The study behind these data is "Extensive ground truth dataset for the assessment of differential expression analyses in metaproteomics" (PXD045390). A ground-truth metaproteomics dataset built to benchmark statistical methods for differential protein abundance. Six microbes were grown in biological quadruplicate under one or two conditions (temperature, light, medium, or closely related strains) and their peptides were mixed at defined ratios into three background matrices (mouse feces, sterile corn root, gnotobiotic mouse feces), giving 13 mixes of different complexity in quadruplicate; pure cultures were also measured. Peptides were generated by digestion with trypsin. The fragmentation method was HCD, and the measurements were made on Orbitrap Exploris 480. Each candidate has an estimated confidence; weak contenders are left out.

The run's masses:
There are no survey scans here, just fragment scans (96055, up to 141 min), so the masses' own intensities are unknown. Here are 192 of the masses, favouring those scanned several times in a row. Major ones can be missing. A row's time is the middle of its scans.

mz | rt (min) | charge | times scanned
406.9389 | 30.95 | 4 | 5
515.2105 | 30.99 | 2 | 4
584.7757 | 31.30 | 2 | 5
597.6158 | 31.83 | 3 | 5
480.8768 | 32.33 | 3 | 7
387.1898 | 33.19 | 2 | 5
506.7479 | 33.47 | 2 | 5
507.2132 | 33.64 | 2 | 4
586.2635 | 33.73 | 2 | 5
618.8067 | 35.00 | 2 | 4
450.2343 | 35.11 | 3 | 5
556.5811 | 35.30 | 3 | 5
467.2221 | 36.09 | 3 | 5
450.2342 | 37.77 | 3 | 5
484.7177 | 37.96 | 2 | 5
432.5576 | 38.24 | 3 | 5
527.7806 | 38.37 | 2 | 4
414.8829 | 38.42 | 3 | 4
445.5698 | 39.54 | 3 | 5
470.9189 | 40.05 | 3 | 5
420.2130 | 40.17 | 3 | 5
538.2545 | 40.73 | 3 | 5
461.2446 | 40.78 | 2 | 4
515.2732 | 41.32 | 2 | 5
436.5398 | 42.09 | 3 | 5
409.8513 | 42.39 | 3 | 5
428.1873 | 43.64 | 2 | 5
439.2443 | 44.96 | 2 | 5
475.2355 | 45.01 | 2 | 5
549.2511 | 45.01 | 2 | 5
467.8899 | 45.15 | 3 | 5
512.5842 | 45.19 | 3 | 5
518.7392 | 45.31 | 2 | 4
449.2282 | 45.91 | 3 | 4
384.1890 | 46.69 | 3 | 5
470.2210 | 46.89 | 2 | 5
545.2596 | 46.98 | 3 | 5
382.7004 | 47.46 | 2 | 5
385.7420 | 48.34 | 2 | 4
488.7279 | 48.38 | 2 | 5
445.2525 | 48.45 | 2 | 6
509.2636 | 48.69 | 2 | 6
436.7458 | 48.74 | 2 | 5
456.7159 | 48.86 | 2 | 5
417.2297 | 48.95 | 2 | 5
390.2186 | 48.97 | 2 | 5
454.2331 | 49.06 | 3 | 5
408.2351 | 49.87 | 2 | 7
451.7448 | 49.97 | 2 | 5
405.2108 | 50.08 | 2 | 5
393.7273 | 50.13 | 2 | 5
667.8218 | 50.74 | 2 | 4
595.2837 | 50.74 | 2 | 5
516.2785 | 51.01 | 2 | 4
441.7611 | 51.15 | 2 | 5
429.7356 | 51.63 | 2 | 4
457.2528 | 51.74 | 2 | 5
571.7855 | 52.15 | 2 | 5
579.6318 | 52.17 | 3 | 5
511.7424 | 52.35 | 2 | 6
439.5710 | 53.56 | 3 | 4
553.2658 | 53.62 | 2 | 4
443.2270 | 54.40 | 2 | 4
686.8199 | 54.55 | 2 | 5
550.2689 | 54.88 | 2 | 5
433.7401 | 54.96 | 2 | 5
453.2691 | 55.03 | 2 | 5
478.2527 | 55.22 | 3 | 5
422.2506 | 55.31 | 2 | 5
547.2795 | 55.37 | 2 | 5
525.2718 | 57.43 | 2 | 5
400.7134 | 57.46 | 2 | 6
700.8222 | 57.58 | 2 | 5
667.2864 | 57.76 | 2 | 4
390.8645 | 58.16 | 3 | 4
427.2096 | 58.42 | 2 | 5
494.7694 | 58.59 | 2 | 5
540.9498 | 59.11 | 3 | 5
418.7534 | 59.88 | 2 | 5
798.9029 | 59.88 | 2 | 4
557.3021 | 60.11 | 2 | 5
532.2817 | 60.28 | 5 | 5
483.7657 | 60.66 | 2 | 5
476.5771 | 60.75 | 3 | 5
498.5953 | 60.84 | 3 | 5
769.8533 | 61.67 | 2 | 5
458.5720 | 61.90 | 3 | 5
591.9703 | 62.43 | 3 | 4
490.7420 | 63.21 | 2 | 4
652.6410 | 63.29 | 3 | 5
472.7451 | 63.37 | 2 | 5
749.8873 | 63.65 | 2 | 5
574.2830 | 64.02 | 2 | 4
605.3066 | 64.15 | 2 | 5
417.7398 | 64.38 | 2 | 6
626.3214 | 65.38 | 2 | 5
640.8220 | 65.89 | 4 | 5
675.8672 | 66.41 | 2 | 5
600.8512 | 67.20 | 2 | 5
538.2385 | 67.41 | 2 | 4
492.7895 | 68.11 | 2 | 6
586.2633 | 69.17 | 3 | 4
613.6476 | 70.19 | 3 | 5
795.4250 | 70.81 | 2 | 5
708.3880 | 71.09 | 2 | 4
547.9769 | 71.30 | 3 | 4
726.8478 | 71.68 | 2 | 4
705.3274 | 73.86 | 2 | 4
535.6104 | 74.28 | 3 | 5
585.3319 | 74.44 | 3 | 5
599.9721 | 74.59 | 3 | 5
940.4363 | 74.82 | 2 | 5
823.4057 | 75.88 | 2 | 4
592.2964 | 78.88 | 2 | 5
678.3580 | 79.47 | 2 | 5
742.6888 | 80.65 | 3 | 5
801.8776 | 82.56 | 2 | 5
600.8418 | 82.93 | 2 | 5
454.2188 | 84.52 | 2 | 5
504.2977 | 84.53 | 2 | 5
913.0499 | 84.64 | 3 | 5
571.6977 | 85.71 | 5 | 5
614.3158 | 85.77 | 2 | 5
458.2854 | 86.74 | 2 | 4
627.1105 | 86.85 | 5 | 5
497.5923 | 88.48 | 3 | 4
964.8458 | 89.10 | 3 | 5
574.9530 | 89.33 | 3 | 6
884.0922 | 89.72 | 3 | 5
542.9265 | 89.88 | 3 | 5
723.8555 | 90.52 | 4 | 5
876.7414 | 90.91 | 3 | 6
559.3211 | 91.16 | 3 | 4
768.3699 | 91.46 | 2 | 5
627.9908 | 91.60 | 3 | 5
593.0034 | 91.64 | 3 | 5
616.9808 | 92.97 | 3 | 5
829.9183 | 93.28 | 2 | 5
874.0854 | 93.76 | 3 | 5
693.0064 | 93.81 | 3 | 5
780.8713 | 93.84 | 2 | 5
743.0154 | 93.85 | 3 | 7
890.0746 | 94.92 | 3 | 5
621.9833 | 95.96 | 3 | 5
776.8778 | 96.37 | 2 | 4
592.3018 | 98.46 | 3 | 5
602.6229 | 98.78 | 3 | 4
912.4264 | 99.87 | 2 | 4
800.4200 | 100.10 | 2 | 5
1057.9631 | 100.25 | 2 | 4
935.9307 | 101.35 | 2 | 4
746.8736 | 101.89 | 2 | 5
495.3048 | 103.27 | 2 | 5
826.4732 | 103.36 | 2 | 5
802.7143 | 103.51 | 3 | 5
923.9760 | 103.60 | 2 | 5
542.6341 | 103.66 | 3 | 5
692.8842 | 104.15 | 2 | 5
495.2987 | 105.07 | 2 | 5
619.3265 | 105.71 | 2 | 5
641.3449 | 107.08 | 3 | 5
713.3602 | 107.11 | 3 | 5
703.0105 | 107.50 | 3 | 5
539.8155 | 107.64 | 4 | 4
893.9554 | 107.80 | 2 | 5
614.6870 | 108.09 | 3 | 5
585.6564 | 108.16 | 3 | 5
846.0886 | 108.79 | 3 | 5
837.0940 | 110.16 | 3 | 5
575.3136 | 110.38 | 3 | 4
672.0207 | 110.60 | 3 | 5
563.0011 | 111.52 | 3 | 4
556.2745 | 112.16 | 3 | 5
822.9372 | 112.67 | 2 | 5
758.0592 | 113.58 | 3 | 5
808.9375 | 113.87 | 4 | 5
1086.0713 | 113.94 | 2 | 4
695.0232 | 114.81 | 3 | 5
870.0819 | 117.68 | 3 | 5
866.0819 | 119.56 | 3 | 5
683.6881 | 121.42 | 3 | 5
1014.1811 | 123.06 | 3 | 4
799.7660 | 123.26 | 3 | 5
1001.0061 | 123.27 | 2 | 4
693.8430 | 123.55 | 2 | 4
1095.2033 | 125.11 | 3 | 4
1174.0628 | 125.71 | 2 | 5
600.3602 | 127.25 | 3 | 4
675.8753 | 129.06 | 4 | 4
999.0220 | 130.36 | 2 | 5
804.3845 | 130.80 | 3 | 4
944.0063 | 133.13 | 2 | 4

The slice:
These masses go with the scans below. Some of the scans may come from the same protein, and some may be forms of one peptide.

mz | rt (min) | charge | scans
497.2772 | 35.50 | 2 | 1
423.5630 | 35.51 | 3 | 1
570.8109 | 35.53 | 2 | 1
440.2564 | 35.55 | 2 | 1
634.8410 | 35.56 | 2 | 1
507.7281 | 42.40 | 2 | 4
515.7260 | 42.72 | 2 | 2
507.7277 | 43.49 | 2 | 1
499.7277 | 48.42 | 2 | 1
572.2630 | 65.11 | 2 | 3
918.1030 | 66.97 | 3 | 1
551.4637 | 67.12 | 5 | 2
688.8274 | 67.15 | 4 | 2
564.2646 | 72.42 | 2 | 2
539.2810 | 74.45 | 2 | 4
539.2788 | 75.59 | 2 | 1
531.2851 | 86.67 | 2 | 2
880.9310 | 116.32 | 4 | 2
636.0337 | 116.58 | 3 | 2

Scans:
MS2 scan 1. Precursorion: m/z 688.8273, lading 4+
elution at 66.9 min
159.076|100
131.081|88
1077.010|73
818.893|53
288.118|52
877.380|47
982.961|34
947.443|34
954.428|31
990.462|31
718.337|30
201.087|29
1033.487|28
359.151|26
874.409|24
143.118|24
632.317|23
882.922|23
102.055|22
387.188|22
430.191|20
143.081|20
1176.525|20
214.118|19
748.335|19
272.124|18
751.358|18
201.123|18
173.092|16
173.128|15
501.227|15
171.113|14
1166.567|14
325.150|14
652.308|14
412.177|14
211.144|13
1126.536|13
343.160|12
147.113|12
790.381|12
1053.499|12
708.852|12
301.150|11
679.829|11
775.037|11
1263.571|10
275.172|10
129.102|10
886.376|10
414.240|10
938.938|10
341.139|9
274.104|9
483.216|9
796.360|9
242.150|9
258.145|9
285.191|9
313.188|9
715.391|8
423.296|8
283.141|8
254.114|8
Proposed peptide: SAEAAAVSTAEQGYLHC[Carbamidomethyl]GPHGAGHFVK (very strong, 99%)
Protein: 6-phosphogluconate dehydrogenase, decarboxylating (gntZ, Q1MC44, Rhizobium johnstonii)
Annotation:
* 147.113 = y(1)
* 715.391 = y(7)
* 652.308 = y(12)++
* 708.852 = y(13)++
* 790.381 = y(14)++
* 818.893 = y(15)++
* 882.922 = y(16)++
* 947.443 = y(17)++
* 982.961 = y(18)++
* 1033.487 = y(19)++
* 1077.010 = y(20)++
* 718.337 = y(20)+++
* 1126.536 = y(21)++
* 751.358 = y(21)+++
* 775.037 = y(22)+++
* 159.076 = b(2)
* 288.118 = b(3)
* 430.191 = b(5)
* 501.227 = b(6)
* 129.102 = y(1)-H2O
* 874.409 = y(16)-NH3++
* 938.938 = y(17)-NH3++
* 483.216 = b(6)-H2O
* 131.081 = a(2)
* 143.081 = AA internal
* 143.118 = AV-CO internal
* 171.113 = AV internal
* 173.092 = TA internal
* 201.087 = AE internal
* 214.118 = AAA internal
* 242.150 = AAV internal
* 254.114 = AEA-H2O internal
* 272.124 = AEA internal
* 313.188 = AAAV internal
* 343.160 = AEAA internal
* 102.055 = immonium E
Probable co-eluting peptide: LSGEIEDNASWR (2+), giving b(2) 201.123, b(3) 258.145, b(4) 387.188, y(6) 748.335, y(7) 877.380, y(8) 990.462, y(10) 1176.525

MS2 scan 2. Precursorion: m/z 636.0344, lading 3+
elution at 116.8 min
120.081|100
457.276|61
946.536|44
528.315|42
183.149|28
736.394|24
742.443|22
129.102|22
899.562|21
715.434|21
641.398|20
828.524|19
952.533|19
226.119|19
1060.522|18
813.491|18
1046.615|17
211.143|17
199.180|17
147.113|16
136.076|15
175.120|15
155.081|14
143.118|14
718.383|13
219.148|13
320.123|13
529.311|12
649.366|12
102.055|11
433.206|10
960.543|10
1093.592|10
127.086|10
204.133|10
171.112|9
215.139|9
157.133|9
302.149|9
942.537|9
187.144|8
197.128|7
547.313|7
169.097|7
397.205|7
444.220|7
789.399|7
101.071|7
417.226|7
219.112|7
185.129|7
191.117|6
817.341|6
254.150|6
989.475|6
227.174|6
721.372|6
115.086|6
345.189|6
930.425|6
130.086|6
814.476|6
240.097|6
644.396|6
Proposed peptide: GIVEHLSPIFATLAPGVGK (very strong, 99%)
Protein: 6-phosphogluconate dehydrogenase, decarboxylating (gntZ, Q1MC44, Rhizobium johnstonii)
Annotation:
* 147.113 = y(1)
* 204.133 = y(2)
* 457.276 = y(5)
* 528.315 = y(6)
* 641.398 = y(7)
* 742.443 = y(8)
* 813.491 = y(9)
* 960.543 = y(10)
* 171.112 = b(2)
* 649.366 = b(6)
* 736.394 = b(7)
* 417.226 = b(8)++
* 946.536 = b(9)
* 1093.592 = b(10)
* 547.313 = b(10)++
* 129.102 = y(1)-H2O
* 130.086 = y(1)-NH3
* 942.537 = y(10)-H2O
* 718.383 = b(7)-H2O
* 143.118 = a(2)
* 127.086 = PG-CO internal
* 155.081 = PG internal
* 157.133 = LA-CO internal
* 169.097 = AP internal
* 183.149 = PI-CO internal
* 185.129 = LA internal
* 187.144 = TL-CO internal
* 191.117 = FA-CO internal
* 197.128 = TL-H2O internal
* 211.143 = PI internal
* 215.139 = TL internal
* 219.112 = FA internal
* 226.119 = APG internal
* 254.150 = PGV internal
* 102.055 = immonium E
* 120.081 = immonium F

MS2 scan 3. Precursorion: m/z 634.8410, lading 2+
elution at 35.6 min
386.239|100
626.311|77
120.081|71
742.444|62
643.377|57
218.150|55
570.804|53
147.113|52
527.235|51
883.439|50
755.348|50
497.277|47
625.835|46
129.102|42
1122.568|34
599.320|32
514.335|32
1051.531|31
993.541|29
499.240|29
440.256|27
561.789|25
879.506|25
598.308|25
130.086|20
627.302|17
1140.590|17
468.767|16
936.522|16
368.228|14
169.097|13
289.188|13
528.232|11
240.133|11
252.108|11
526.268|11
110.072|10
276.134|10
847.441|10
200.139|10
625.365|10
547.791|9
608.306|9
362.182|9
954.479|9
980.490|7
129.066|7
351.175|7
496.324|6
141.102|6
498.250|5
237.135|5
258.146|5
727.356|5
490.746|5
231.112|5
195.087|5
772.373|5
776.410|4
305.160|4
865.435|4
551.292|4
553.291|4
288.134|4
Proposed peptide: AGFGGHVEKPAAK (very strong, 99%)
Protein: 6-phosphogluconate dehydrogenase, decarboxylating (gntZ, Q1MC44, Rhizobium johnstonii)
Annotation:
* 147.113 = y(1)
* 218.150 = y(2)
* 289.188 = y(3)
* 386.239 = y(4)
* 514.335 = y(5)
* 643.377 = y(6)
* 742.444 = y(7)
* 879.506 = y(8)
* 440.256 = y(8)++
* 936.522 = y(9)
* 468.767 = y(9)++
* 993.541 = y(10)
* 497.277 = y(10)++
* 570.804 = y(11)++
* 599.320 = y(12)++
* 129.066 = b(2)
* 276.134 = b(3)
* 527.235 = b(6)
* 626.311 = b(7)
* 755.348 = b(8)
* 883.439 = b(9)
* 980.490 = b(10)
* 490.746 = b(10)++
* 1051.531 = b(11)
* 526.268 = b(11)++
* 1122.568 = b(12)
* 561.789 = b(12)++
* 129.102 = y(1)-H2O
* 130.086 = y(1)-NH3
* 200.139 = y(2)-H2O
* 368.228 = y(4)-H2O
* 625.365 = y(6)-H2O
* 865.435 = b(9)-H2O
* 499.240 = a(6)
* 598.308 = a(7)
* 727.356 = a(8)
* 625.835 = prec-H2O++
* 141.102 = PA-CO internal
* 169.097 = PA internal
* 195.087 = GH internal
* 237.135 = HV internal
* 240.133 = PAA internal
* 252.108 = GGH internal
* 258.146 = EK internal
* 351.175 = GGHV internal
* 110.072 = immonium H
* 120.081 = immonium F

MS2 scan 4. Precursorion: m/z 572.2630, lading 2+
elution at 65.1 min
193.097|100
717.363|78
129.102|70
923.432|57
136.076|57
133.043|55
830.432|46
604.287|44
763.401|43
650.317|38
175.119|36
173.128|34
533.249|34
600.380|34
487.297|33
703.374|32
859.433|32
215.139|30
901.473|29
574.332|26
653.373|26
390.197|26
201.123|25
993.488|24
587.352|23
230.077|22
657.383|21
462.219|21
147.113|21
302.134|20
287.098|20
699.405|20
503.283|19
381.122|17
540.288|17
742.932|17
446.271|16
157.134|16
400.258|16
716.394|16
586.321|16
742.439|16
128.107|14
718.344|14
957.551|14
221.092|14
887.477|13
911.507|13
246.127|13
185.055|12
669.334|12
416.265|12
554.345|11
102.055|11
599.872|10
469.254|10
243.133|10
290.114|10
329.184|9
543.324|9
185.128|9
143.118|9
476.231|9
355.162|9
Proposed peptide: GYC[Carbamidomethyl]LM[Oxidation]IGGEK (very strong, 99%)
Protein: 6-phosphogluconate dehydrogenase, decarboxylating (gntZ, Q1MC44, Rhizobium johnstonii)
Annotation:
* 147.113 = y(1)
* 390.197 = y(4)
* 503.283 = y(5)
* 650.317 = y(6)
* 763.401 = y(7)
* 923.432 = y(8)
* 462.219 = y(8)++
* 221.092 = b(2)
* 381.122 = b(3)
* 129.102 = y(1)-H2O
* 586.321 = y(6)-CH4SO
* 699.405 = y(7)-CH4SO
* 859.433 = y(8)-CH4SO
* 193.097 = a(2)
* 102.055 = immonium E
* 133.043 = immonium C(cam)
* 136.076 = immonium Y
Probable co-eluting peptide: DNGIDLKNDKLALQR (3+), giving y(1) 175.119, b(2) 230.077, b(3) 287.098, y(4) 487.297, y(5) 600.380, y(8) 957.551

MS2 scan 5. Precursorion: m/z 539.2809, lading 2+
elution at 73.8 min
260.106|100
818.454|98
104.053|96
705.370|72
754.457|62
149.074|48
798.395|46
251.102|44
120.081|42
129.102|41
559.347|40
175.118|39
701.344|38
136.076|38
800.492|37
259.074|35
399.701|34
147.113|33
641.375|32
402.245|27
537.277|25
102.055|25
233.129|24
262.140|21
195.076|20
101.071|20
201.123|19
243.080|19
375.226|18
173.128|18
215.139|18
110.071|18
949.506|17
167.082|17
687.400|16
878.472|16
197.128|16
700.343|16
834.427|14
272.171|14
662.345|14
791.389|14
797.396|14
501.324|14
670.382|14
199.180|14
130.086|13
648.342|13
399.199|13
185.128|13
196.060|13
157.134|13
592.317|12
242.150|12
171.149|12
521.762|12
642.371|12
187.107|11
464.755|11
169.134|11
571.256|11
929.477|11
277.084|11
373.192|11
Proposed peptide: MQLGM[Oxidation]VGLGR (very strong, 99%)
Protein: 6-phosphogluconate dehydrogenase, decarboxylating (gntZ, Q1MC44, Rhizobium johnstonii)
Annotation:
* 175.118 = y(1)
* 402.245 = y(4)
* 648.342 = y(6)
* 705.370 = y(7)
* 818.454 = y(8)
* 260.106 = b(2)
* 373.192 = b(3)
* 641.375 = y(7)-CH4SO
* 754.457 = y(8)-CH4SO
* 929.477 = y(9)-NH3
* 243.080 = b(2)-NH3
* 101.071 = immonium Q
* 104.053 = immonium M

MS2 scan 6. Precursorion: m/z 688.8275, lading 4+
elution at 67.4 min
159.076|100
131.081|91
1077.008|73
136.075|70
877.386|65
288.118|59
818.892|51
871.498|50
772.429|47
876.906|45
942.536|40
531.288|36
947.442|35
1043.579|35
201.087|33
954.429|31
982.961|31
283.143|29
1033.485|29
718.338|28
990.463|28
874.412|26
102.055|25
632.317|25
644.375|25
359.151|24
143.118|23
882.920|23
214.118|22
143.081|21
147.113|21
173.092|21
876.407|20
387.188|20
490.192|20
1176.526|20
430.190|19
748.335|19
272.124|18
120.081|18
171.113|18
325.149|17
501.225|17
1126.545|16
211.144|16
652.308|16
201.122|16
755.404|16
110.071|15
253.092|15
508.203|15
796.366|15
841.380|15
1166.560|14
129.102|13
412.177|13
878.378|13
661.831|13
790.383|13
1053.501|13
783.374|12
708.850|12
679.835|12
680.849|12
The same precursor as scan 1 and at about the same time. Recurring here: scan 1's y(15)++, y(16)++, y(17)++, y(18)++, y(19)++, y(20)++, y(20)+++ and y(21)++.
Proposed peptide: SAEAAAVSTAEQGYLHC[Carbamidomethyl]GPHGAGHFVK (very strong, 99%)
Protein: 6-phosphogluconate dehydrogenase, decarboxylating (gntZ, Q1MC44, Rhizobium johnstonii)
Annotation:
* 147.113 = y(1)
* 1166.560 = y(11)
* 652.308 = y(12)++
* 708.850 = y(13)++
* 790.383 = y(14)++
* 818.892 = y(15)++
* 882.920 = y(16)++
* 947.442 = y(17)++
* 982.961 = y(18)++
* 1033.485 = y(19)++
* 1077.008 = y(20)++
* 718.338 = y(20)+++
* 1126.545 = y(21)++
* 159.076 = b(2)
* 288.118 = b(3)
* 359.151 = b(4)
* 430.190 = b(5)
* 501.225 = b(6)
* 129.102 = y(1)-H2O
* 874.412 = y(16)-NH3++
* 412.177 = b(5)-H2O
* 131.081 = a(2)
* 143.081 = AA internal
* 143.118 = AV-CO internal
* 171.113 = AV internal
* 173.092 = TA internal
* 201.087 = AE internal
* 214.118 = AAA internal
* 272.124 = AEA internal
* 102.055 = immonium E
* 110.071 = immonium H
* 120.081 = immonium F
* 136.075 = immonium Y

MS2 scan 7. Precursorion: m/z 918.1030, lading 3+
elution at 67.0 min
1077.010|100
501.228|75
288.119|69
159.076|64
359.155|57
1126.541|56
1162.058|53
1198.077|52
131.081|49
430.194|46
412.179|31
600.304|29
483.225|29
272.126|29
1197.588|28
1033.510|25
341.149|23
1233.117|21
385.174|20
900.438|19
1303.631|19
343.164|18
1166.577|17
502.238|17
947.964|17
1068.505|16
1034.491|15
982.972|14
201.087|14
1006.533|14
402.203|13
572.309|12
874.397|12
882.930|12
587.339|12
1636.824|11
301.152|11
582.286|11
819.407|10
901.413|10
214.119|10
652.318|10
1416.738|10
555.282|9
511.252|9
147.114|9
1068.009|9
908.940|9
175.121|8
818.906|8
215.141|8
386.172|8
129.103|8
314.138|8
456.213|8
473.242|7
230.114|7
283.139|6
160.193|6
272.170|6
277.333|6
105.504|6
The same neutral mass as scan 6, in a different charge state and at about the same time. Recurring here: that scan's y(1), y(11), y(12)++, y(15)++, y(16)++, y(18)++, y(20)++ and y(21)++.
Proposed peptide: SAEAAAVSTAEQGYLHC[Carbamidomethyl]GPHGAGHFVK (very strong, 99%)
Protein: 6-phosphogluconate dehydrogenase, decarboxylating (gntZ, Q1MC44, Rhizobium johnstonii)
Annotation:
* 147.114 = y(1)
* 587.339 = y(5)
* 1006.533 = y(10)
* 1166.577 = y(11)
* 1303.631 = y(12)
* 652.318 = y(12)++
* 1636.824 = y(15)
* 818.906 = y(15)++
* 882.930 = y(16)++
* 982.972 = y(18)++
* 1033.510 = y(19)++
* 1077.010 = y(20)++
* 1126.541 = y(21)++
* 1162.058 = y(22)++
* 1197.588 = y(23)++
* 1233.117 = y(24)++
* 159.076 = b(2)
* 288.119 = b(3)
* 359.155 = b(4)
* 430.194 = b(5)
* 501.228 = b(6)
* 600.304 = b(7)
* 129.103 = y(1)-H2O
* 874.397 = y(16)-NH3++
* 1068.009 = y(20)-H2O++
* 1068.505 = y(20)-NH3++
* 341.149 = b(4)-H2O
* 412.179 = b(5)-H2O
* 483.225 = b(6)-H2O
* 582.286 = b(7)-H2O
* 131.081 = a(2)
* 402.203 = a(5)
* 473.242 = a(6)
* 572.309 = a(7)
* 201.087 = AE internal
* 214.119 = AAA internal
* 272.126 = AEA internal
* 343.164 = AEAA internal
* 386.172 = AEQG internal
* 819.407 = y(15)++ M+1

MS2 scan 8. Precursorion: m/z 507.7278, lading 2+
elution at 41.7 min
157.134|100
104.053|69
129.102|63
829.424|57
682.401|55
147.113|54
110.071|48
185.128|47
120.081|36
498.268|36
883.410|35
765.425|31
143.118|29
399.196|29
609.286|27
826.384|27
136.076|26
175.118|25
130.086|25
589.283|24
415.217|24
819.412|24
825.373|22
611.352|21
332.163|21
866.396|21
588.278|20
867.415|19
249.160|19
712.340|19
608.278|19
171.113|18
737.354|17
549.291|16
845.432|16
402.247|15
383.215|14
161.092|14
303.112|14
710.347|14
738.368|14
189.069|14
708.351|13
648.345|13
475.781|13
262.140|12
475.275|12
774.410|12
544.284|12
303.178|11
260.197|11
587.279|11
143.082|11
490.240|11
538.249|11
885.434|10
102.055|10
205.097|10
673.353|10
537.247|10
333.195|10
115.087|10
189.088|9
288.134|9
Proposed peptide: MGNYM[Oxidation]VQR (very strong, 99%)
Protein: 6-phosphogluconate dehydrogenase, decarboxylating (gntZ, Q1MC44, Rhizobium johnstonii)
Annotation:
* 175.118 = y(1)
* 303.178 = y(2)
* 402.247 = y(3)
* 712.340 = y(5)
* 826.384 = y(6)
* 883.410 = y(7)
* 189.069 = b(2)
* 303.112 = b(3)
* 648.345 = y(5)-CH4SO
* 819.412 = y(7)-CH4SO
* 104.053 = immonium M
* 136.076 = immonium Y
Probable co-eluting peptide: ALM[Oxidation]AIVHDK (2+), giving y(1) 147.113, b(2) 185.128, y(2) 262.140, b(3) 332.163, y(3) 399.196, y(4) 498.268, y(5) 611.352, y(7) 829.424

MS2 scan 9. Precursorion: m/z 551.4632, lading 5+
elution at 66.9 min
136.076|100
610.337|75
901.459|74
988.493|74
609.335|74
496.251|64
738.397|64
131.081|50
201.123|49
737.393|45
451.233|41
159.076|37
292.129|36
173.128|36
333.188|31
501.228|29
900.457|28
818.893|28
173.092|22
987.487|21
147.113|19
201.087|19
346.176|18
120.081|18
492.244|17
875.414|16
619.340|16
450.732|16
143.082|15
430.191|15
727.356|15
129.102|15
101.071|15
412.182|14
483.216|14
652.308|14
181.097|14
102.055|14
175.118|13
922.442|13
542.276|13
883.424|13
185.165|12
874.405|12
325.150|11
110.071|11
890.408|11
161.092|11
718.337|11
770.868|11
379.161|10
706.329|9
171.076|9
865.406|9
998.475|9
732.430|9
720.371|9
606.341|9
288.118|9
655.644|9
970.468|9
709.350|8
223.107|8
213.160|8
Proposed peptide: SAEAAAVSTAEQGYLHC[Carbamidomethyl]GPHGAGHFVK as its M+1 isotope (moderate, 80%); SAEAAAVSTAEQ[Deamidated]GYLHC[Carbamidomethyl]GPHGAGHFVK (very weak, 10%)
Deamidation and a 13C precursor both add about 1 Da.
Protein: 6-phosphogluconate dehydrogenase, decarboxylating (gntZ, Q1MC44, Rhizobium johnstonii)
Annotation, assuming the first:
* 147.113 = y(1)
* 652.308 = y(12)++
* 818.893 = y(15)++
* 655.644 = y(18)+++
* 718.337 = y(20)+++
* 865.406 = y(25)+++
* 159.076 = b(2)
* 288.118 = b(3)
* 430.191 = b(5)
* 501.228 = b(6)
* 129.102 = y(1)-H2O
* 874.405 = y(16)-NH3++
* 412.182 = b(5)-H2O
* 483.216 = b(6)-H2O
* 131.081 = a(2)
* 101.071 = immonium Q
* 102.055 = immonium E
* 110.071 = immonium H
* 120.081 = immonium F
* 136.076 = immonium Y

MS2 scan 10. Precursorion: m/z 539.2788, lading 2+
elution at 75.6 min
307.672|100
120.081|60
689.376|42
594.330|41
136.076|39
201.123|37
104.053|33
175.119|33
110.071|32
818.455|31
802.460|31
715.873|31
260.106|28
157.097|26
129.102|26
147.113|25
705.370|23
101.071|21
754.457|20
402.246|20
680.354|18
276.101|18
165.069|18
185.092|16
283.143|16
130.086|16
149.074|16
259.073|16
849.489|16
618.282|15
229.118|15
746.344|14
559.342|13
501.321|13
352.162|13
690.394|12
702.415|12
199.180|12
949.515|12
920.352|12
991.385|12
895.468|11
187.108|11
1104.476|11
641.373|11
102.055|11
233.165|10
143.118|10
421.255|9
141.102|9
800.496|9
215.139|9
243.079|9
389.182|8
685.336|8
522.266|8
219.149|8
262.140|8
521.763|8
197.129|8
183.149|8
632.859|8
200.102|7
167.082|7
Proposed peptide: M[Oxidation]QLGMVGLGR (strong, 95%)
Protein: 6-phosphogluconate dehydrogenase, decarboxylating (gntZ, Q1MC44, Rhizobium johnstonii)
Annotation:
* 175.119 = y(1)
* 402.246 = y(4)
* 689.376 = y(7)
* 802.460 = y(8)
* 276.101 = b(2)
* 389.182 = b(3)
* 259.073 = b(2)-NH3
* 101.071 = immonium Q
* 104.053 = immonium M

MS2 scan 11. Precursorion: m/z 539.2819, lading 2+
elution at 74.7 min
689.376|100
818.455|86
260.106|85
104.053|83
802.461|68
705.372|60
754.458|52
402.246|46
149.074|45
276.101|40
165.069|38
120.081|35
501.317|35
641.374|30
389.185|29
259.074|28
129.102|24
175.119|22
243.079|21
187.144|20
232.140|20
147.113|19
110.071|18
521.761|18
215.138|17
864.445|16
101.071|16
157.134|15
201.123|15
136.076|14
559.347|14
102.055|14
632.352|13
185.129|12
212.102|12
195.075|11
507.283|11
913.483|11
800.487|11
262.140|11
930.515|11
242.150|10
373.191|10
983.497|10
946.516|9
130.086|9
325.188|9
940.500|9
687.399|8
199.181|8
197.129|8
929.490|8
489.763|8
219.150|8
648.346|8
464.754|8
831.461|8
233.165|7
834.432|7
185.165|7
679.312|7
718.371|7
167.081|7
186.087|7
Same precursor as scan 5. Recurring here: scan 5's b(2), b(3), y(1), y(4), y(6), y(7) and y(8).
Proposed peptide: MQLGM[Oxidation]VGLGR (moderate, 70%); M[Oxidation]QLGMVGLGR (very weak, 30%)
Same sequence; the site is what is uncertain.
Protein: 6-phosphogluconate dehydrogenase, decarboxylating (gntZ, Q1MC44, Rhizobium johnstonii)
Annotation, assuming the first:
* 175.119 = y(1)
* 232.140 = y(2)
* 402.246 = y(4)
* 501.317 = y(5)
* 648.346 = y(6)
* 705.372 = y(7)
* 818.455 = y(8)
* 946.516 = y(9)
* 260.106 = b(2)
* 373.191 = b(3)
* 641.374 = y(7)-CH4SO
* 754.458 = y(8)-CH4SO
* 929.490 = y(9)-NH3
* 243.079 = b(2)-NH3
* 507.283 = prec-CH4SO++
* 101.071 = immonium Q
* 104.053 = immonium M

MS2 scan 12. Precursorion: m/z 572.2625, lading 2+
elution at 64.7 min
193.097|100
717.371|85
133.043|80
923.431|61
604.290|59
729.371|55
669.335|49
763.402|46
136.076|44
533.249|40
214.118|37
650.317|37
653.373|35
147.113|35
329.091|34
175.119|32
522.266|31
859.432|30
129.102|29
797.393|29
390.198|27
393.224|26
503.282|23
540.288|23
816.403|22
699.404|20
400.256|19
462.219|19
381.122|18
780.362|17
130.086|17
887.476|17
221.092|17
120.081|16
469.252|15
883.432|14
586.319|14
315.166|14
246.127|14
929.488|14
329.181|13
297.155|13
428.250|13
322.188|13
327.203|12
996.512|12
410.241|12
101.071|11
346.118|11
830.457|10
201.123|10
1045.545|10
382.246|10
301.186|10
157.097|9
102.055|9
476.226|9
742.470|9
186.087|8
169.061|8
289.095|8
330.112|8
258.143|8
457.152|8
The same precursor as scan 4 and at about the same time. The peaks in common include that scan's b(3), y(1), y(4), y(5), y(6), y(7), y(8) and y(8)++.
Proposed peptide: GYC[Carbamidomethyl]LM[Oxidation]IGGEK (very strong, 99%)
Protein: 6-phosphogluconate dehydrogenase, decarboxylating (gntZ, Q1MC44, Rhizobium johnstonii)
Annotation:
* 147.113 = y(1)
* 390.198 = y(4)
* 503.282 = y(5)
* 650.317 = y(6)
* 763.402 = y(7)
* 923.431 = y(8)
* 462.219 = y(8)++
* 221.092 = b(2)
* 381.122 = b(3)
* 129.102 = y(1)-H2O
* 130.086 = y(1)-NH3
* 258.143 = y(2)-H2O
* 315.166 = y(3)-H2O
* 586.319 = y(6)-CH4SO
* 699.404 = y(7)-CH4SO
* 859.432 = y(8)-CH4SO
* 193.097 = a(2)
* 102.055 = immonium E
* 133.043 = immonium C(cam)
* 136.076 = immonium Y
Probable co-eluting peptide: VGTGIIAGGPM[Oxidation]R (2+), giving b(2) 157.097, y(1) 175.119, b(5) 428.250, y(4) 476.226, y(5) 533.249, y(6) 604.290, y(7) 717.371, y(8) 830.457, y(9) 887.476, y(11) 1045.545

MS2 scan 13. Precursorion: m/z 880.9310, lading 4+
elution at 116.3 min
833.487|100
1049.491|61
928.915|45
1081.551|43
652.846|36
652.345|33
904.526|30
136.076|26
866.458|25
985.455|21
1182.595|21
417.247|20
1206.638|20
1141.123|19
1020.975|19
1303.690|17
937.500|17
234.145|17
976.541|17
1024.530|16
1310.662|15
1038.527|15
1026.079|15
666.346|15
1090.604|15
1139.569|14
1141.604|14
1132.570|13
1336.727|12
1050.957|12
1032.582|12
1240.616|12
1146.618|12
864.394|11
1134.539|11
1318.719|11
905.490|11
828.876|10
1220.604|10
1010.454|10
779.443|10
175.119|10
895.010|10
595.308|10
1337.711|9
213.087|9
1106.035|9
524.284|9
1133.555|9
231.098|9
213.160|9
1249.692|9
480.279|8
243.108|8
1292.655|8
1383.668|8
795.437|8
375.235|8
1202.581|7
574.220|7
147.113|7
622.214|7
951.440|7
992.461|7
Proposed peptide: GGHEC[Carbamidomethyl]VVYDARPESVAELAGLGATGSASLADFVSK (very strong, 99%)
Protein: 6-phosphogluconate dehydrogenase, decarboxylating (gntZ, Q1MC44, Rhizobium johnstonii)
Annotation:
* 147.113 = y(1)
* 234.145 = y(2)
* 480.279 = y(4)
* 595.308 = y(5)
* 666.346 = y(6)
* 866.458 = y(8)
* 937.500 = y(9)
* 1024.530 = y(10)
* 1081.551 = y(11)
* 1182.595 = y(12)
* 1310.662 = y(14)
* 828.876 = b(15)++
* 864.394 = b(16)++
* 928.915 = b(17)++
* 985.455 = b(18)++
* 1020.975 = b(19)++
* 1049.491 = b(20)++
* 1106.035 = b(21)++
* 1134.539 = b(22)++
* 1292.655 = y(14)-H2O
* 136.076 = immonium Y
Probable co-eluting peptide: ETMTEVYRPLYLNQAPLVFTTR (3+), giving y(1) 175.119, b(2) 231.098, y(4) 524.284, y(7) 833.487, y(8) 904.526, b(8) 1010.454, y(9) 1032.582, b(10) 1220.604, b(11) 1383.668

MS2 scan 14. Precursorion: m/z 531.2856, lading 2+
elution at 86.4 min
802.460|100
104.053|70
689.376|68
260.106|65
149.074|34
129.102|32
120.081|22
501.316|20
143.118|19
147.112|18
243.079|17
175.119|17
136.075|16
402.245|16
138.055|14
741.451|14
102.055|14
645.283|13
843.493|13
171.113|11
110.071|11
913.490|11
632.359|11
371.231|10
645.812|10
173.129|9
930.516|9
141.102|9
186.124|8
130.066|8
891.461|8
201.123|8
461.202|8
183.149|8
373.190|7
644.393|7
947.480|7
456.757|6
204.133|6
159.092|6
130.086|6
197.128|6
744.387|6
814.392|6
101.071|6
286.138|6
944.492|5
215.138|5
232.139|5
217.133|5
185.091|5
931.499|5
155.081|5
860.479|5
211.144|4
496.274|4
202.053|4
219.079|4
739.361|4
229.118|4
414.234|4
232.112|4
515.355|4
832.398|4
Compared with scan 10, this peptide measures about 15.99 Da lighter. The peaks in common include scan 10's y(1), y(4), y(7) and y(8). Moved by the same mass: that scan's b(3) to 373.190.
Proposed peptide: MQLGMVGLGR (very strong, 99%)
Protein: 6-phosphogluconate dehydrogenase, decarboxylating (gntZ, Q1MC44, Rhizobium johnstonii)
Annotation:
* 175.119 = y(1)
* 232.139 = y(2)
* 402.245 = y(4)
* 501.316 = y(5)
* 632.359 = y(6)
* 689.376 = y(7)
* 802.460 = y(8)
* 930.516 = y(9)
* 260.106 = b(2)
* 373.190 = b(3)
* 913.490 = y(9)-NH3
* 243.079 = b(2)-NH3
* 232.112 = a(2)
* 143.118 = LG-CO internal
* 171.113 = LG internal
* 101.071 = immonium Q
* 104.053 = immonium M

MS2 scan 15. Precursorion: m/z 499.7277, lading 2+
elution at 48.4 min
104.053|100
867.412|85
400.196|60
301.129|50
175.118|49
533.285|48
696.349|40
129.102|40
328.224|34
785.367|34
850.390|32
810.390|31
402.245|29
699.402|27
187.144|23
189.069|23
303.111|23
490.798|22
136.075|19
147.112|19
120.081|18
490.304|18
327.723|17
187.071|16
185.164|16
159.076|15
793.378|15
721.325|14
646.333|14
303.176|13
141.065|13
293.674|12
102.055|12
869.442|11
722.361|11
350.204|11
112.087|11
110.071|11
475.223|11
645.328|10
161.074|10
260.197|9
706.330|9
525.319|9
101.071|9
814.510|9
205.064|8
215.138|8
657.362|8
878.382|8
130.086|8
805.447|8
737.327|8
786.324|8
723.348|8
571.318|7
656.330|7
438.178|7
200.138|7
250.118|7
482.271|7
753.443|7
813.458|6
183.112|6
Against scan 8, the neutral mass is about 16.00 Da lighter. The peaks in common include that scan's b(2), b(3), y(1), y(2) and y(3). Moved by the same mass: scan 8's y(5) to 696.349, y(6) to 810.390, y(7) to 867.412.
Proposed peptide: MGNYMVQR (strong, 90%)
Protein: 6-phosphogluconate dehydrogenase, decarboxylating (gntZ, Q1MC44, Rhizobium johnstonii)
Annotation:
* 175.118 = y(1)
* 303.176 = y(2)
* 402.245 = y(3)
* 533.285 = y(4)
* 696.349 = y(5)
* 810.390 = y(6)
* 867.412 = y(7)
* 189.069 = b(2)
* 303.111 = b(3)
* 850.390 = y(7)-NH3
* 161.074 = a(2)
* 101.071 = immonium Q
* 104.053 = immonium M
* 112.087 = immonium R-NH3
* 136.075 = immonium Y

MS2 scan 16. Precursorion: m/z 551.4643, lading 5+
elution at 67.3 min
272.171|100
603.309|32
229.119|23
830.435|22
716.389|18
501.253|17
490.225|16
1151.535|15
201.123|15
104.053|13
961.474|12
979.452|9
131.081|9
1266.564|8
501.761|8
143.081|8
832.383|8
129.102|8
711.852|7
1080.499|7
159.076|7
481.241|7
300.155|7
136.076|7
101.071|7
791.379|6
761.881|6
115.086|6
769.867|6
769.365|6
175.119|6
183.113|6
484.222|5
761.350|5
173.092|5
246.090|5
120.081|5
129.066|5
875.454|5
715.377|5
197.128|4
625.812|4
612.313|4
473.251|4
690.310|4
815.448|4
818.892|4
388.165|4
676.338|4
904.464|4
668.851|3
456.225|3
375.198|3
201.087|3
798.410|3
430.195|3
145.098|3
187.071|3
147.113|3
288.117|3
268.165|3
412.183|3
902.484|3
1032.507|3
Proposed peptide: SAEAAAVSTAEQGYLHC[Carbamidomethyl]GPHGAGHFVK as its M+1 isotope (strong, 85%); another sequence or form (very weak, 15%)
Protein: 6-phosphogluconate dehydrogenase, decarboxylating (gntZ, Q1MC44, Rhizobium johnstonii)
Annotation:
* 147.113 = y(1)
* 197.128 = y(3)++
* 818.892 = y(15)++
* 159.076 = b(2)
* 288.117 = b(3)
* 430.195 = b(5)
* 129.102 = y(1)-H2O
* 412.183 = b(5)-H2O
* 131.081 = a(2)
* 101.071 = immonium Q
* 120.081 = immonium F
* 136.076 = immonium Y

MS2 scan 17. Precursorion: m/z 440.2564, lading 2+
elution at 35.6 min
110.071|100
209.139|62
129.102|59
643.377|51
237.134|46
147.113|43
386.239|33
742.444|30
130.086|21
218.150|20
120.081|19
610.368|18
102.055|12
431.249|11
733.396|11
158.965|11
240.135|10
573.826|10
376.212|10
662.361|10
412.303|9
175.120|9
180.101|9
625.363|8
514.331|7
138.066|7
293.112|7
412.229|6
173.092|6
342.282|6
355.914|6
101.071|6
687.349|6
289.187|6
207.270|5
Relative to scan 3, this peptide measures about 389.17 Da lighter. Shared peaks include scan 3's y(1), y(2), y(3), y(4), y(5), y(6) and y(7). Moved by the same mass: scan 3's b(11) to 662.361 (b(6) here), b(12) to 733.396 (b(7) here).
Proposed peptide: HVEKPAAK (very strong, 99%)
Protein: 6-phosphogluconate dehydrogenase, decarboxylating (gntZ, Q1MC44, Rhizobium johnstonii)
Annotation:
* 147.113 = y(1)
* 218.150 = y(2)
* 289.187 = y(3)
* 386.239 = y(4)
* 514.331 = y(5)
* 643.377 = y(6)
* 742.444 = y(7)
* 237.134 = b(2)
* 662.361 = b(6)
* 733.396 = b(7)
* 129.102 = y(1)-H2O
* 130.086 = y(1)-NH3
* 625.363 = y(6)-H2O
* 209.139 = a(2)
* 431.249 = prec-H2O++
* 240.135 = PAA internal
* 102.055 = immonium E
* 110.071 = immonium H

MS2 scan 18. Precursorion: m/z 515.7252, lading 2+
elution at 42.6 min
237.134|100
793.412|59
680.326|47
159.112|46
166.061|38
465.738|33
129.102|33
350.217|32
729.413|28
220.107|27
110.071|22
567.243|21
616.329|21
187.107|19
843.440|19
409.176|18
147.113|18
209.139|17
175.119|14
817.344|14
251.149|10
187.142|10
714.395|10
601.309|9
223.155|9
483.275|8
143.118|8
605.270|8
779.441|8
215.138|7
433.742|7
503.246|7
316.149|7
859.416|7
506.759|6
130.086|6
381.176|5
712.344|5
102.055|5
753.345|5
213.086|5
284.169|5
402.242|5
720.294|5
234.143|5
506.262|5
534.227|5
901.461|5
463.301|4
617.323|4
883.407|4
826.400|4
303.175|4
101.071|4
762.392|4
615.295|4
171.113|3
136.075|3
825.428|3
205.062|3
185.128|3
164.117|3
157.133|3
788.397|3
Compared with scan 8, this peptide measures about 15.99 Da heavier. Recurring here: scan 8's y(1), y(2), y(3), y(5), y(6) and y(7). Moved by the same mass: scan 8's b(2) to 205.062.
Proposed peptide: M[Oxidation]GNYM[Oxidation]VQR (strong, 90%)
Protein: 6-phosphogluconate dehydrogenase, decarboxylating (gntZ, Q1MC44, Rhizobium johnstonii)
Annotation:
* 175.119 = y(1)
* 303.175 = y(2)
* 402.242 = y(3)
* 712.344 = y(5)
* 826.400 = y(6)
* 883.407 = y(7)
* 205.062 = b(2)
* 762.392 = y(6)-CH4SO
* 101.071 = immonium Q
* 136.075 = immonium Y

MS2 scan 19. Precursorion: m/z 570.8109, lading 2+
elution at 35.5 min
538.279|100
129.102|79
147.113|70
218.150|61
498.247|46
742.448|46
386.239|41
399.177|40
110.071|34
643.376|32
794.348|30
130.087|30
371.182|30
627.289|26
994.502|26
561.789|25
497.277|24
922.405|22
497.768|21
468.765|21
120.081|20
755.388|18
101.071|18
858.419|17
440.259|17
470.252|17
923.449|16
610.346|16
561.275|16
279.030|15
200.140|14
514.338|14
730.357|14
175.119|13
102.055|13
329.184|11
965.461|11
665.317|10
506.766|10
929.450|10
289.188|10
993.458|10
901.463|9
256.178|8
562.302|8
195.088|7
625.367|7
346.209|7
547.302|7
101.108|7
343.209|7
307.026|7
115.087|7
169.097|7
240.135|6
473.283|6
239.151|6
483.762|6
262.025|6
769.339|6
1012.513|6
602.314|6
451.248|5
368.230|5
Compared with scan 3, the neutral mass is about 128.06 Da lighter. Recurring here: that scan's y(3), y(4), y(5), y(6), y(7), y(8)++, y(9)++ and y(10)++. Shifted by that mass: scan 3's b(6) to 399.177 (b(4) here), b(7) to 498.247 (b(5) here), b(8) to 627.289 (b(6) here), b(9) to 755.388 (b(7) here), b(12) to 994.502 (b(10) here).
Proposed peptide: FGGHVEKPAAK (very strong, 99%)
Protein: 6-phosphogluconate dehydrogenase, decarboxylating (gntZ, Q1MC44, Rhizobium johnstonii)
Annotation:
* 147.113 = y(1)
* 218.150 = y(2)
* 289.188 = y(3)
* 386.239 = y(4)
* 514.338 = y(5)
* 643.376 = y(6)
* 742.448 = y(7)
* 440.259 = y(8)++
* 468.765 = y(9)++
* 497.277 = y(10)++
* 399.177 = b(4)
* 498.247 = b(5)
* 627.289 = b(6)
* 755.388 = b(7)
* 994.502 = b(10)
* 129.102 = y(1)-H2O
* 130.087 = y(1)-NH3
* 200.140 = y(2)-H2O
* 368.230 = y(4)-H2O
* 625.367 = y(6)-H2O
* 371.182 = a(4)
* 470.252 = a(5)
* 562.302 = prec-NH3++
* 169.097 = PA internal
* 195.088 = GH internal
* 240.135 = PAA internal
* 101.108 = immonium K
* 102.055 = immonium E
* 110.071 = immonium H
* 120.081 = immonium F

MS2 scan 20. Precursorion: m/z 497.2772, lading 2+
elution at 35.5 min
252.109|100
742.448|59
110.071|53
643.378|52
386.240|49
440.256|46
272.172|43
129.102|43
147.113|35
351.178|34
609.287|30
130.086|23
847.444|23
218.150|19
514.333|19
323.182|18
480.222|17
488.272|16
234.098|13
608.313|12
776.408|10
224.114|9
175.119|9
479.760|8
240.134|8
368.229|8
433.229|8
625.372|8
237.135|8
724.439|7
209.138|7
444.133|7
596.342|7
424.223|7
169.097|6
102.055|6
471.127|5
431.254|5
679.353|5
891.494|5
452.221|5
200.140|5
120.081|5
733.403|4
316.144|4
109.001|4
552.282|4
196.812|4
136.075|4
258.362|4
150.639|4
Against scan 17, this peptide measures about 114.04 Da heavier. Shared peaks include that scan's y(1), y(2), y(4), y(5), y(6) and y(7). Shifted by that mass: that scan's b(2) to 351.178 (b(4) here), b(6) to 776.408 (b(8) here), b(7) to 847.444 (b(9) here).
Proposed peptide: GGHVEKPAAK (very strong, 99%)
Protein: 6-phosphogluconate dehydrogenase, decarboxylating (gntZ, Q1MC44, Rhizobium johnstonii)
Annotation:
* 147.113 = y(1)
* 218.150 = y(2)
* 386.240 = y(4)
* 514.333 = y(5)
* 643.378 = y(6)
* 742.448 = y(7)
* 440.256 = y(8)++
* 252.109 = b(3)
* 351.178 = b(4)
* 480.222 = b(5)
* 608.313 = b(6)
* 776.408 = b(8)
* 847.444 = b(9)
* 424.223 = b(9)++
* 129.102 = y(1)-H2O
* 130.086 = y(1)-NH3
* 200.140 = y(2)-H2O
* 368.229 = y(4)-H2O
* 625.372 = y(6)-H2O
* 724.439 = y(7)-H2O
* 431.254 = y(8)-H2O++
* 234.098 = b(3)-H2O
* 224.114 = a(3)
* 323.182 = a(4)
* 488.272 = prec-H2O++
* 169.097 = PA internal
* 209.138 = HV-CO internal
* 237.135 = HV internal
* 240.134 = PAA internal
* 102.055 = immonium E
* 110.071 = immonium H

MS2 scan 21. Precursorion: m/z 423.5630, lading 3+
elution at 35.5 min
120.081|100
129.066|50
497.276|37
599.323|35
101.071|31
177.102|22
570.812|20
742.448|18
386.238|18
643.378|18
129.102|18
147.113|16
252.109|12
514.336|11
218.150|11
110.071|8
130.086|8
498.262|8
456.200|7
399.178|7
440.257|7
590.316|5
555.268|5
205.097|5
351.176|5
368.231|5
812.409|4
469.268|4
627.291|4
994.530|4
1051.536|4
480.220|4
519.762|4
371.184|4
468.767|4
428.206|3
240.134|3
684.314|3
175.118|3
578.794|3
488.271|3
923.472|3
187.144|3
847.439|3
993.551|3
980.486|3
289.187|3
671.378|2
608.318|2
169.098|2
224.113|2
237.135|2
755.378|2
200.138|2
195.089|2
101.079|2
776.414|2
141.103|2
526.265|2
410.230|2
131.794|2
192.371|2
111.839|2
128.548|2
Same neutral mass as scan 3, at another charge and at about the same time. Recurring here: that scan's y(6), y(7), y(8)++, y(9)++, y(10), y(10)++, y(11)++ and y(12)++.
Proposed peptide: AGFGGHVEKPAAK (very strong, 99%)
Protein: 6-phosphogluconate dehydrogenase, decarboxylating (gntZ, Q1MC44, Rhizobium johnstonii)
Annotation:
* 147.113 = y(1)
* 218.150 = y(2)
* 289.187 = y(3)
* 386.238 = y(4)
* 514.336 = y(5)
* 643.378 = y(6)
* 742.448 = y(7)
* 440.257 = y(8)++
* 468.767 = y(9)++
* 993.551 = y(10)
* 497.276 = y(10)++
* 570.812 = y(11)++
* 599.323 = y(12)++
* 129.066 = b(2)
* 980.486 = b(10)
* 1051.536 = b(11)
* 526.265 = b(11)++
* 129.102 = y(1)-H2O
* 130.086 = y(1)-NH3
* 200.138 = y(2)-H2O
* 368.231 = y(4)-H2O
* 488.271 = y(10)-H2O++
* 590.316 = y(12)-H2O++
* 101.071 = a(2)
* 141.103 = PA-CO internal
* 169.098 = PA internal
* 177.102 = GF-CO internal
* 195.089 = GH internal
* 205.097 = GF internal
* 237.135 = HV internal
* 240.134 = PAA internal
* 252.109 = GGH internal
* 351.176 = GGHV internal
* 399.178 = FGGH internal
* 110.071 = immonium H
* 120.081 = immonium F

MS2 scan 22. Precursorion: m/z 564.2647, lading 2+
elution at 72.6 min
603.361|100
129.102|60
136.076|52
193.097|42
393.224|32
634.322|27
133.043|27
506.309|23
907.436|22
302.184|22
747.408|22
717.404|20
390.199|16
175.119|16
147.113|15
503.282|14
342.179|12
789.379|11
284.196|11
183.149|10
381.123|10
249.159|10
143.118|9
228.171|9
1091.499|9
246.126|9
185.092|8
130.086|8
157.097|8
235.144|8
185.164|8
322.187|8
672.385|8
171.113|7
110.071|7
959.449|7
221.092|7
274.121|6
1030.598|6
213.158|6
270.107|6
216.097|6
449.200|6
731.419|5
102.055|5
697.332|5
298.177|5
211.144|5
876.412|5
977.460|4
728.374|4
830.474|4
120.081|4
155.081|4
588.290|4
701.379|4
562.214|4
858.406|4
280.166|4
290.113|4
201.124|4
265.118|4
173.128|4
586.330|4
Compared with scan 12, this peptide measures about 16.00 Da lighter. The peaks in common include that scan's b(2), b(3), y(1), y(4) and y(5). Moved by the same mass: scan 12's y(6) to 634.322, y(7) to 747.408, y(8) to 907.436.
Proposed peptide: GYC[Carbamidomethyl]LMIGGEK (very strong, 99%)
Protein: 6-phosphogluconate dehydrogenase, decarboxylating (gntZ, Q1MC44, Rhizobium johnstonii)
Annotation:
* 147.113 = y(1)
* 390.199 = y(4)
* 503.282 = y(5)
* 634.322 = y(6)
* 747.408 = y(7)
* 907.436 = y(8)
* 221.092 = b(2)
* 381.123 = b(3)
* 129.102 = y(1)-H2O
* 130.086 = y(1)-NH3
* 193.097 = a(2)
* 102.055 = immonium E
* 133.043 = immonium C(cam)
* 136.076 = immonium Y

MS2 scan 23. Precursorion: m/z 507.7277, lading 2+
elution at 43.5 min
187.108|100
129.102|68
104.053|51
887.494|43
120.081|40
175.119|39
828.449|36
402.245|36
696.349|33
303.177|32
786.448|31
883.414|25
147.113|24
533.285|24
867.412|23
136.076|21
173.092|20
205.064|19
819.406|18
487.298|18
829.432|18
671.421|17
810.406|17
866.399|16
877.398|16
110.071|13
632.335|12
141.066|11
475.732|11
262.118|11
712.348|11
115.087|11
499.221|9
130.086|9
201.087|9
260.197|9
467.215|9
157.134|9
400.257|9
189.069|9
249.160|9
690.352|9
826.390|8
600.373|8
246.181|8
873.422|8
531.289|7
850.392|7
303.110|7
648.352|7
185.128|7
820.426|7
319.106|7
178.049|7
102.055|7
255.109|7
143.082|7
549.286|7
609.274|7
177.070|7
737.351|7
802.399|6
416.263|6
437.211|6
Same precursor as scan 8, but 2 min later. A modification may sit on another residue here, which would move the fragments between the two sites. Shared peaks include that scan's y(1), y(2) and y(3).
Proposed peptide: M[Oxidation]GNYMVQR (very strong, 98%)
Protein: 6-phosphogluconate dehydrogenase, decarboxylating (gntZ, Q1MC44, Rhizobium johnstonii)
Annotation:
* 175.119 = y(1)
* 303.177 = y(2)
* 402.245 = y(3)
* 533.285 = y(4)
* 696.349 = y(5)
* 867.412 = y(7)
* 205.064 = b(2)
* 319.106 = b(3)
* 850.392 = y(7)-NH3
* 141.066 = b(2)-CH4SO
* 255.109 = b(3)-CH4SO
* 177.070 = a(2)
* 475.732 = prec-CH4SO++
* 104.053 = immonium M
* 136.076 = immonium Y
Probable co-eluting peptide: KTDAIAGALR (2+), giving y(4) 416.263, y(5) 487.298, y(7) 671.421, y(8) 786.448, y(9) 887.494

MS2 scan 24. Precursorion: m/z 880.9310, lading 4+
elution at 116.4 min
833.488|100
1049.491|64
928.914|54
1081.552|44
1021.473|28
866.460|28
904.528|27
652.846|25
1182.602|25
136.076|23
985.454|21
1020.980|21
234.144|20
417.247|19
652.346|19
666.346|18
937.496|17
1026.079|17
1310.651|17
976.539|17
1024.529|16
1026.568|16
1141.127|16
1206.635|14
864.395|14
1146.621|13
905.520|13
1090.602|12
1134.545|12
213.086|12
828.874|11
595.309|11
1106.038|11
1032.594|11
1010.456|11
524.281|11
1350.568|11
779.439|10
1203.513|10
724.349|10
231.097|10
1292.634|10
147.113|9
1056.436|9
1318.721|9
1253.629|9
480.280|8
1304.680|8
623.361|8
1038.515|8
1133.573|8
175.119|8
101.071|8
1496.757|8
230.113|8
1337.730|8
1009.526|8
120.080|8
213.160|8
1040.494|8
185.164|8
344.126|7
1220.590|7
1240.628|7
The same precursor as scan 13 and at about the same time. Shared peaks include that scan's y(5), y(6), y(8), y(9), y(10), y(11), y(12) and y(14).
Proposed peptide: GGHEC[Carbamidomethyl]VVYDARPESVAELAGLGATGSASLADFVSK (very strong, 99%)
Protein: 6-phosphogluconate dehydrogenase, decarboxylating (gntZ, Q1MC44, Rhizobium johnstonii)
Annotation:
* 147.113 = y(1)
* 234.144 = y(2)
* 480.280 = y(4)
* 595.309 = y(5)
* 666.346 = y(6)
* 779.439 = y(7)
* 866.460 = y(8)
* 937.496 = y(9)
* 1024.529 = y(10)
* 1081.552 = y(11)
* 1182.602 = y(12)
* 1253.629 = y(13)
* 1310.651 = y(14)
* 828.874 = b(15)++
* 864.395 = b(16)++
* 928.914 = b(17)++
* 985.454 = b(18)++
* 1020.980 = b(19)++
* 1049.491 = b(20)++
* 1106.038 = b(21)++
* 1134.545 = b(22)++
* 1220.590 = b(24)++
* 1292.634 = y(14)-H2O
* 1040.494 = b(20)-H2O++
* 230.113 = GAT internal
* 120.080 = immonium F
* 136.076 = immonium Y
Probable co-eluting peptide: ETMTEVYRPLYLNQAPLVFTTR (3+), giving y(1) 175.119, b(2) 231.097, y(4) 524.281, y(7) 833.488, y(8) 904.528, b(8) 1010.456, y(10) 1146.621

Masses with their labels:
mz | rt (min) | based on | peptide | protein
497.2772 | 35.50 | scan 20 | GGHVEKPAAK | gntZ
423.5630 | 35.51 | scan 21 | AGFGGHVEKPAAK | gntZ
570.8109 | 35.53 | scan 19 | FGGHVEKPAAK | gntZ
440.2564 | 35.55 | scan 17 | HVEKPAAK | gntZ
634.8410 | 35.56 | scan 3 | AGFGGHVEKPAAK | gntZ
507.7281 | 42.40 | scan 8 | MGNYM[Oxidation]VQR | gntZ
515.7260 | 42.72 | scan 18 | M[Oxidation]GNYM[Oxidation]VQR | gntZ
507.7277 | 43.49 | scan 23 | M[Oxidation]GNYMVQR | gntZ
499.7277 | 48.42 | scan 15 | MGNYMVQR | gntZ
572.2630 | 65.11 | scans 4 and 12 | GYC[Carbamidomethyl]LM[Oxidation]IGGEK | gntZ
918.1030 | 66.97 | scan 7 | SAEAAAVSTAEQGYLHC[Carbamidomethyl]GPHGAGHFVK | gntZ
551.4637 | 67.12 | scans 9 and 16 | SAEAAAVSTAEQGYLHC[Carbamidomethyl]GPHGAGHFVK as its M+1 isotope | gntZ
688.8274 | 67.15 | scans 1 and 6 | SAEAAAVSTAEQGYLHC[Carbamidomethyl]GPHGAGHFVK | gntZ
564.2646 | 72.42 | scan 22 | GYC[Carbamidomethyl]LMIGGEK | gntZ
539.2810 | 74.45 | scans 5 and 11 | MQLGM[Oxidation]VGLGR | gntZ
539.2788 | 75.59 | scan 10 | M[Oxidation]QLGMVGLGR | gntZ
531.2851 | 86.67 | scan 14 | MQLGMVGLGR | gntZ
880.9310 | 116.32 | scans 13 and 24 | GGHEC[Carbamidomethyl]VVYDARPESVAELAGLGATGSASLADFVSK | gntZ
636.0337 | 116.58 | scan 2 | GIVEHLSPIFATLAPGVGK | gntZ

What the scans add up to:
- Scans 1, 2, 3, 4, 5, 6, 7, 8, 9, 10, 11, 12, 13, 14, 15, 16, 17, 18, 19, 20, 21, 22, 23 and 24: 10 peptides of 6-phosphogluconate dehydrogenase, decarboxylating (gntZ, Q1MC44, Rhizobium johnstonii). These scans cover residues 48-65, 69-103, 176-204, 212-238 and 377-389 of its 390 residues.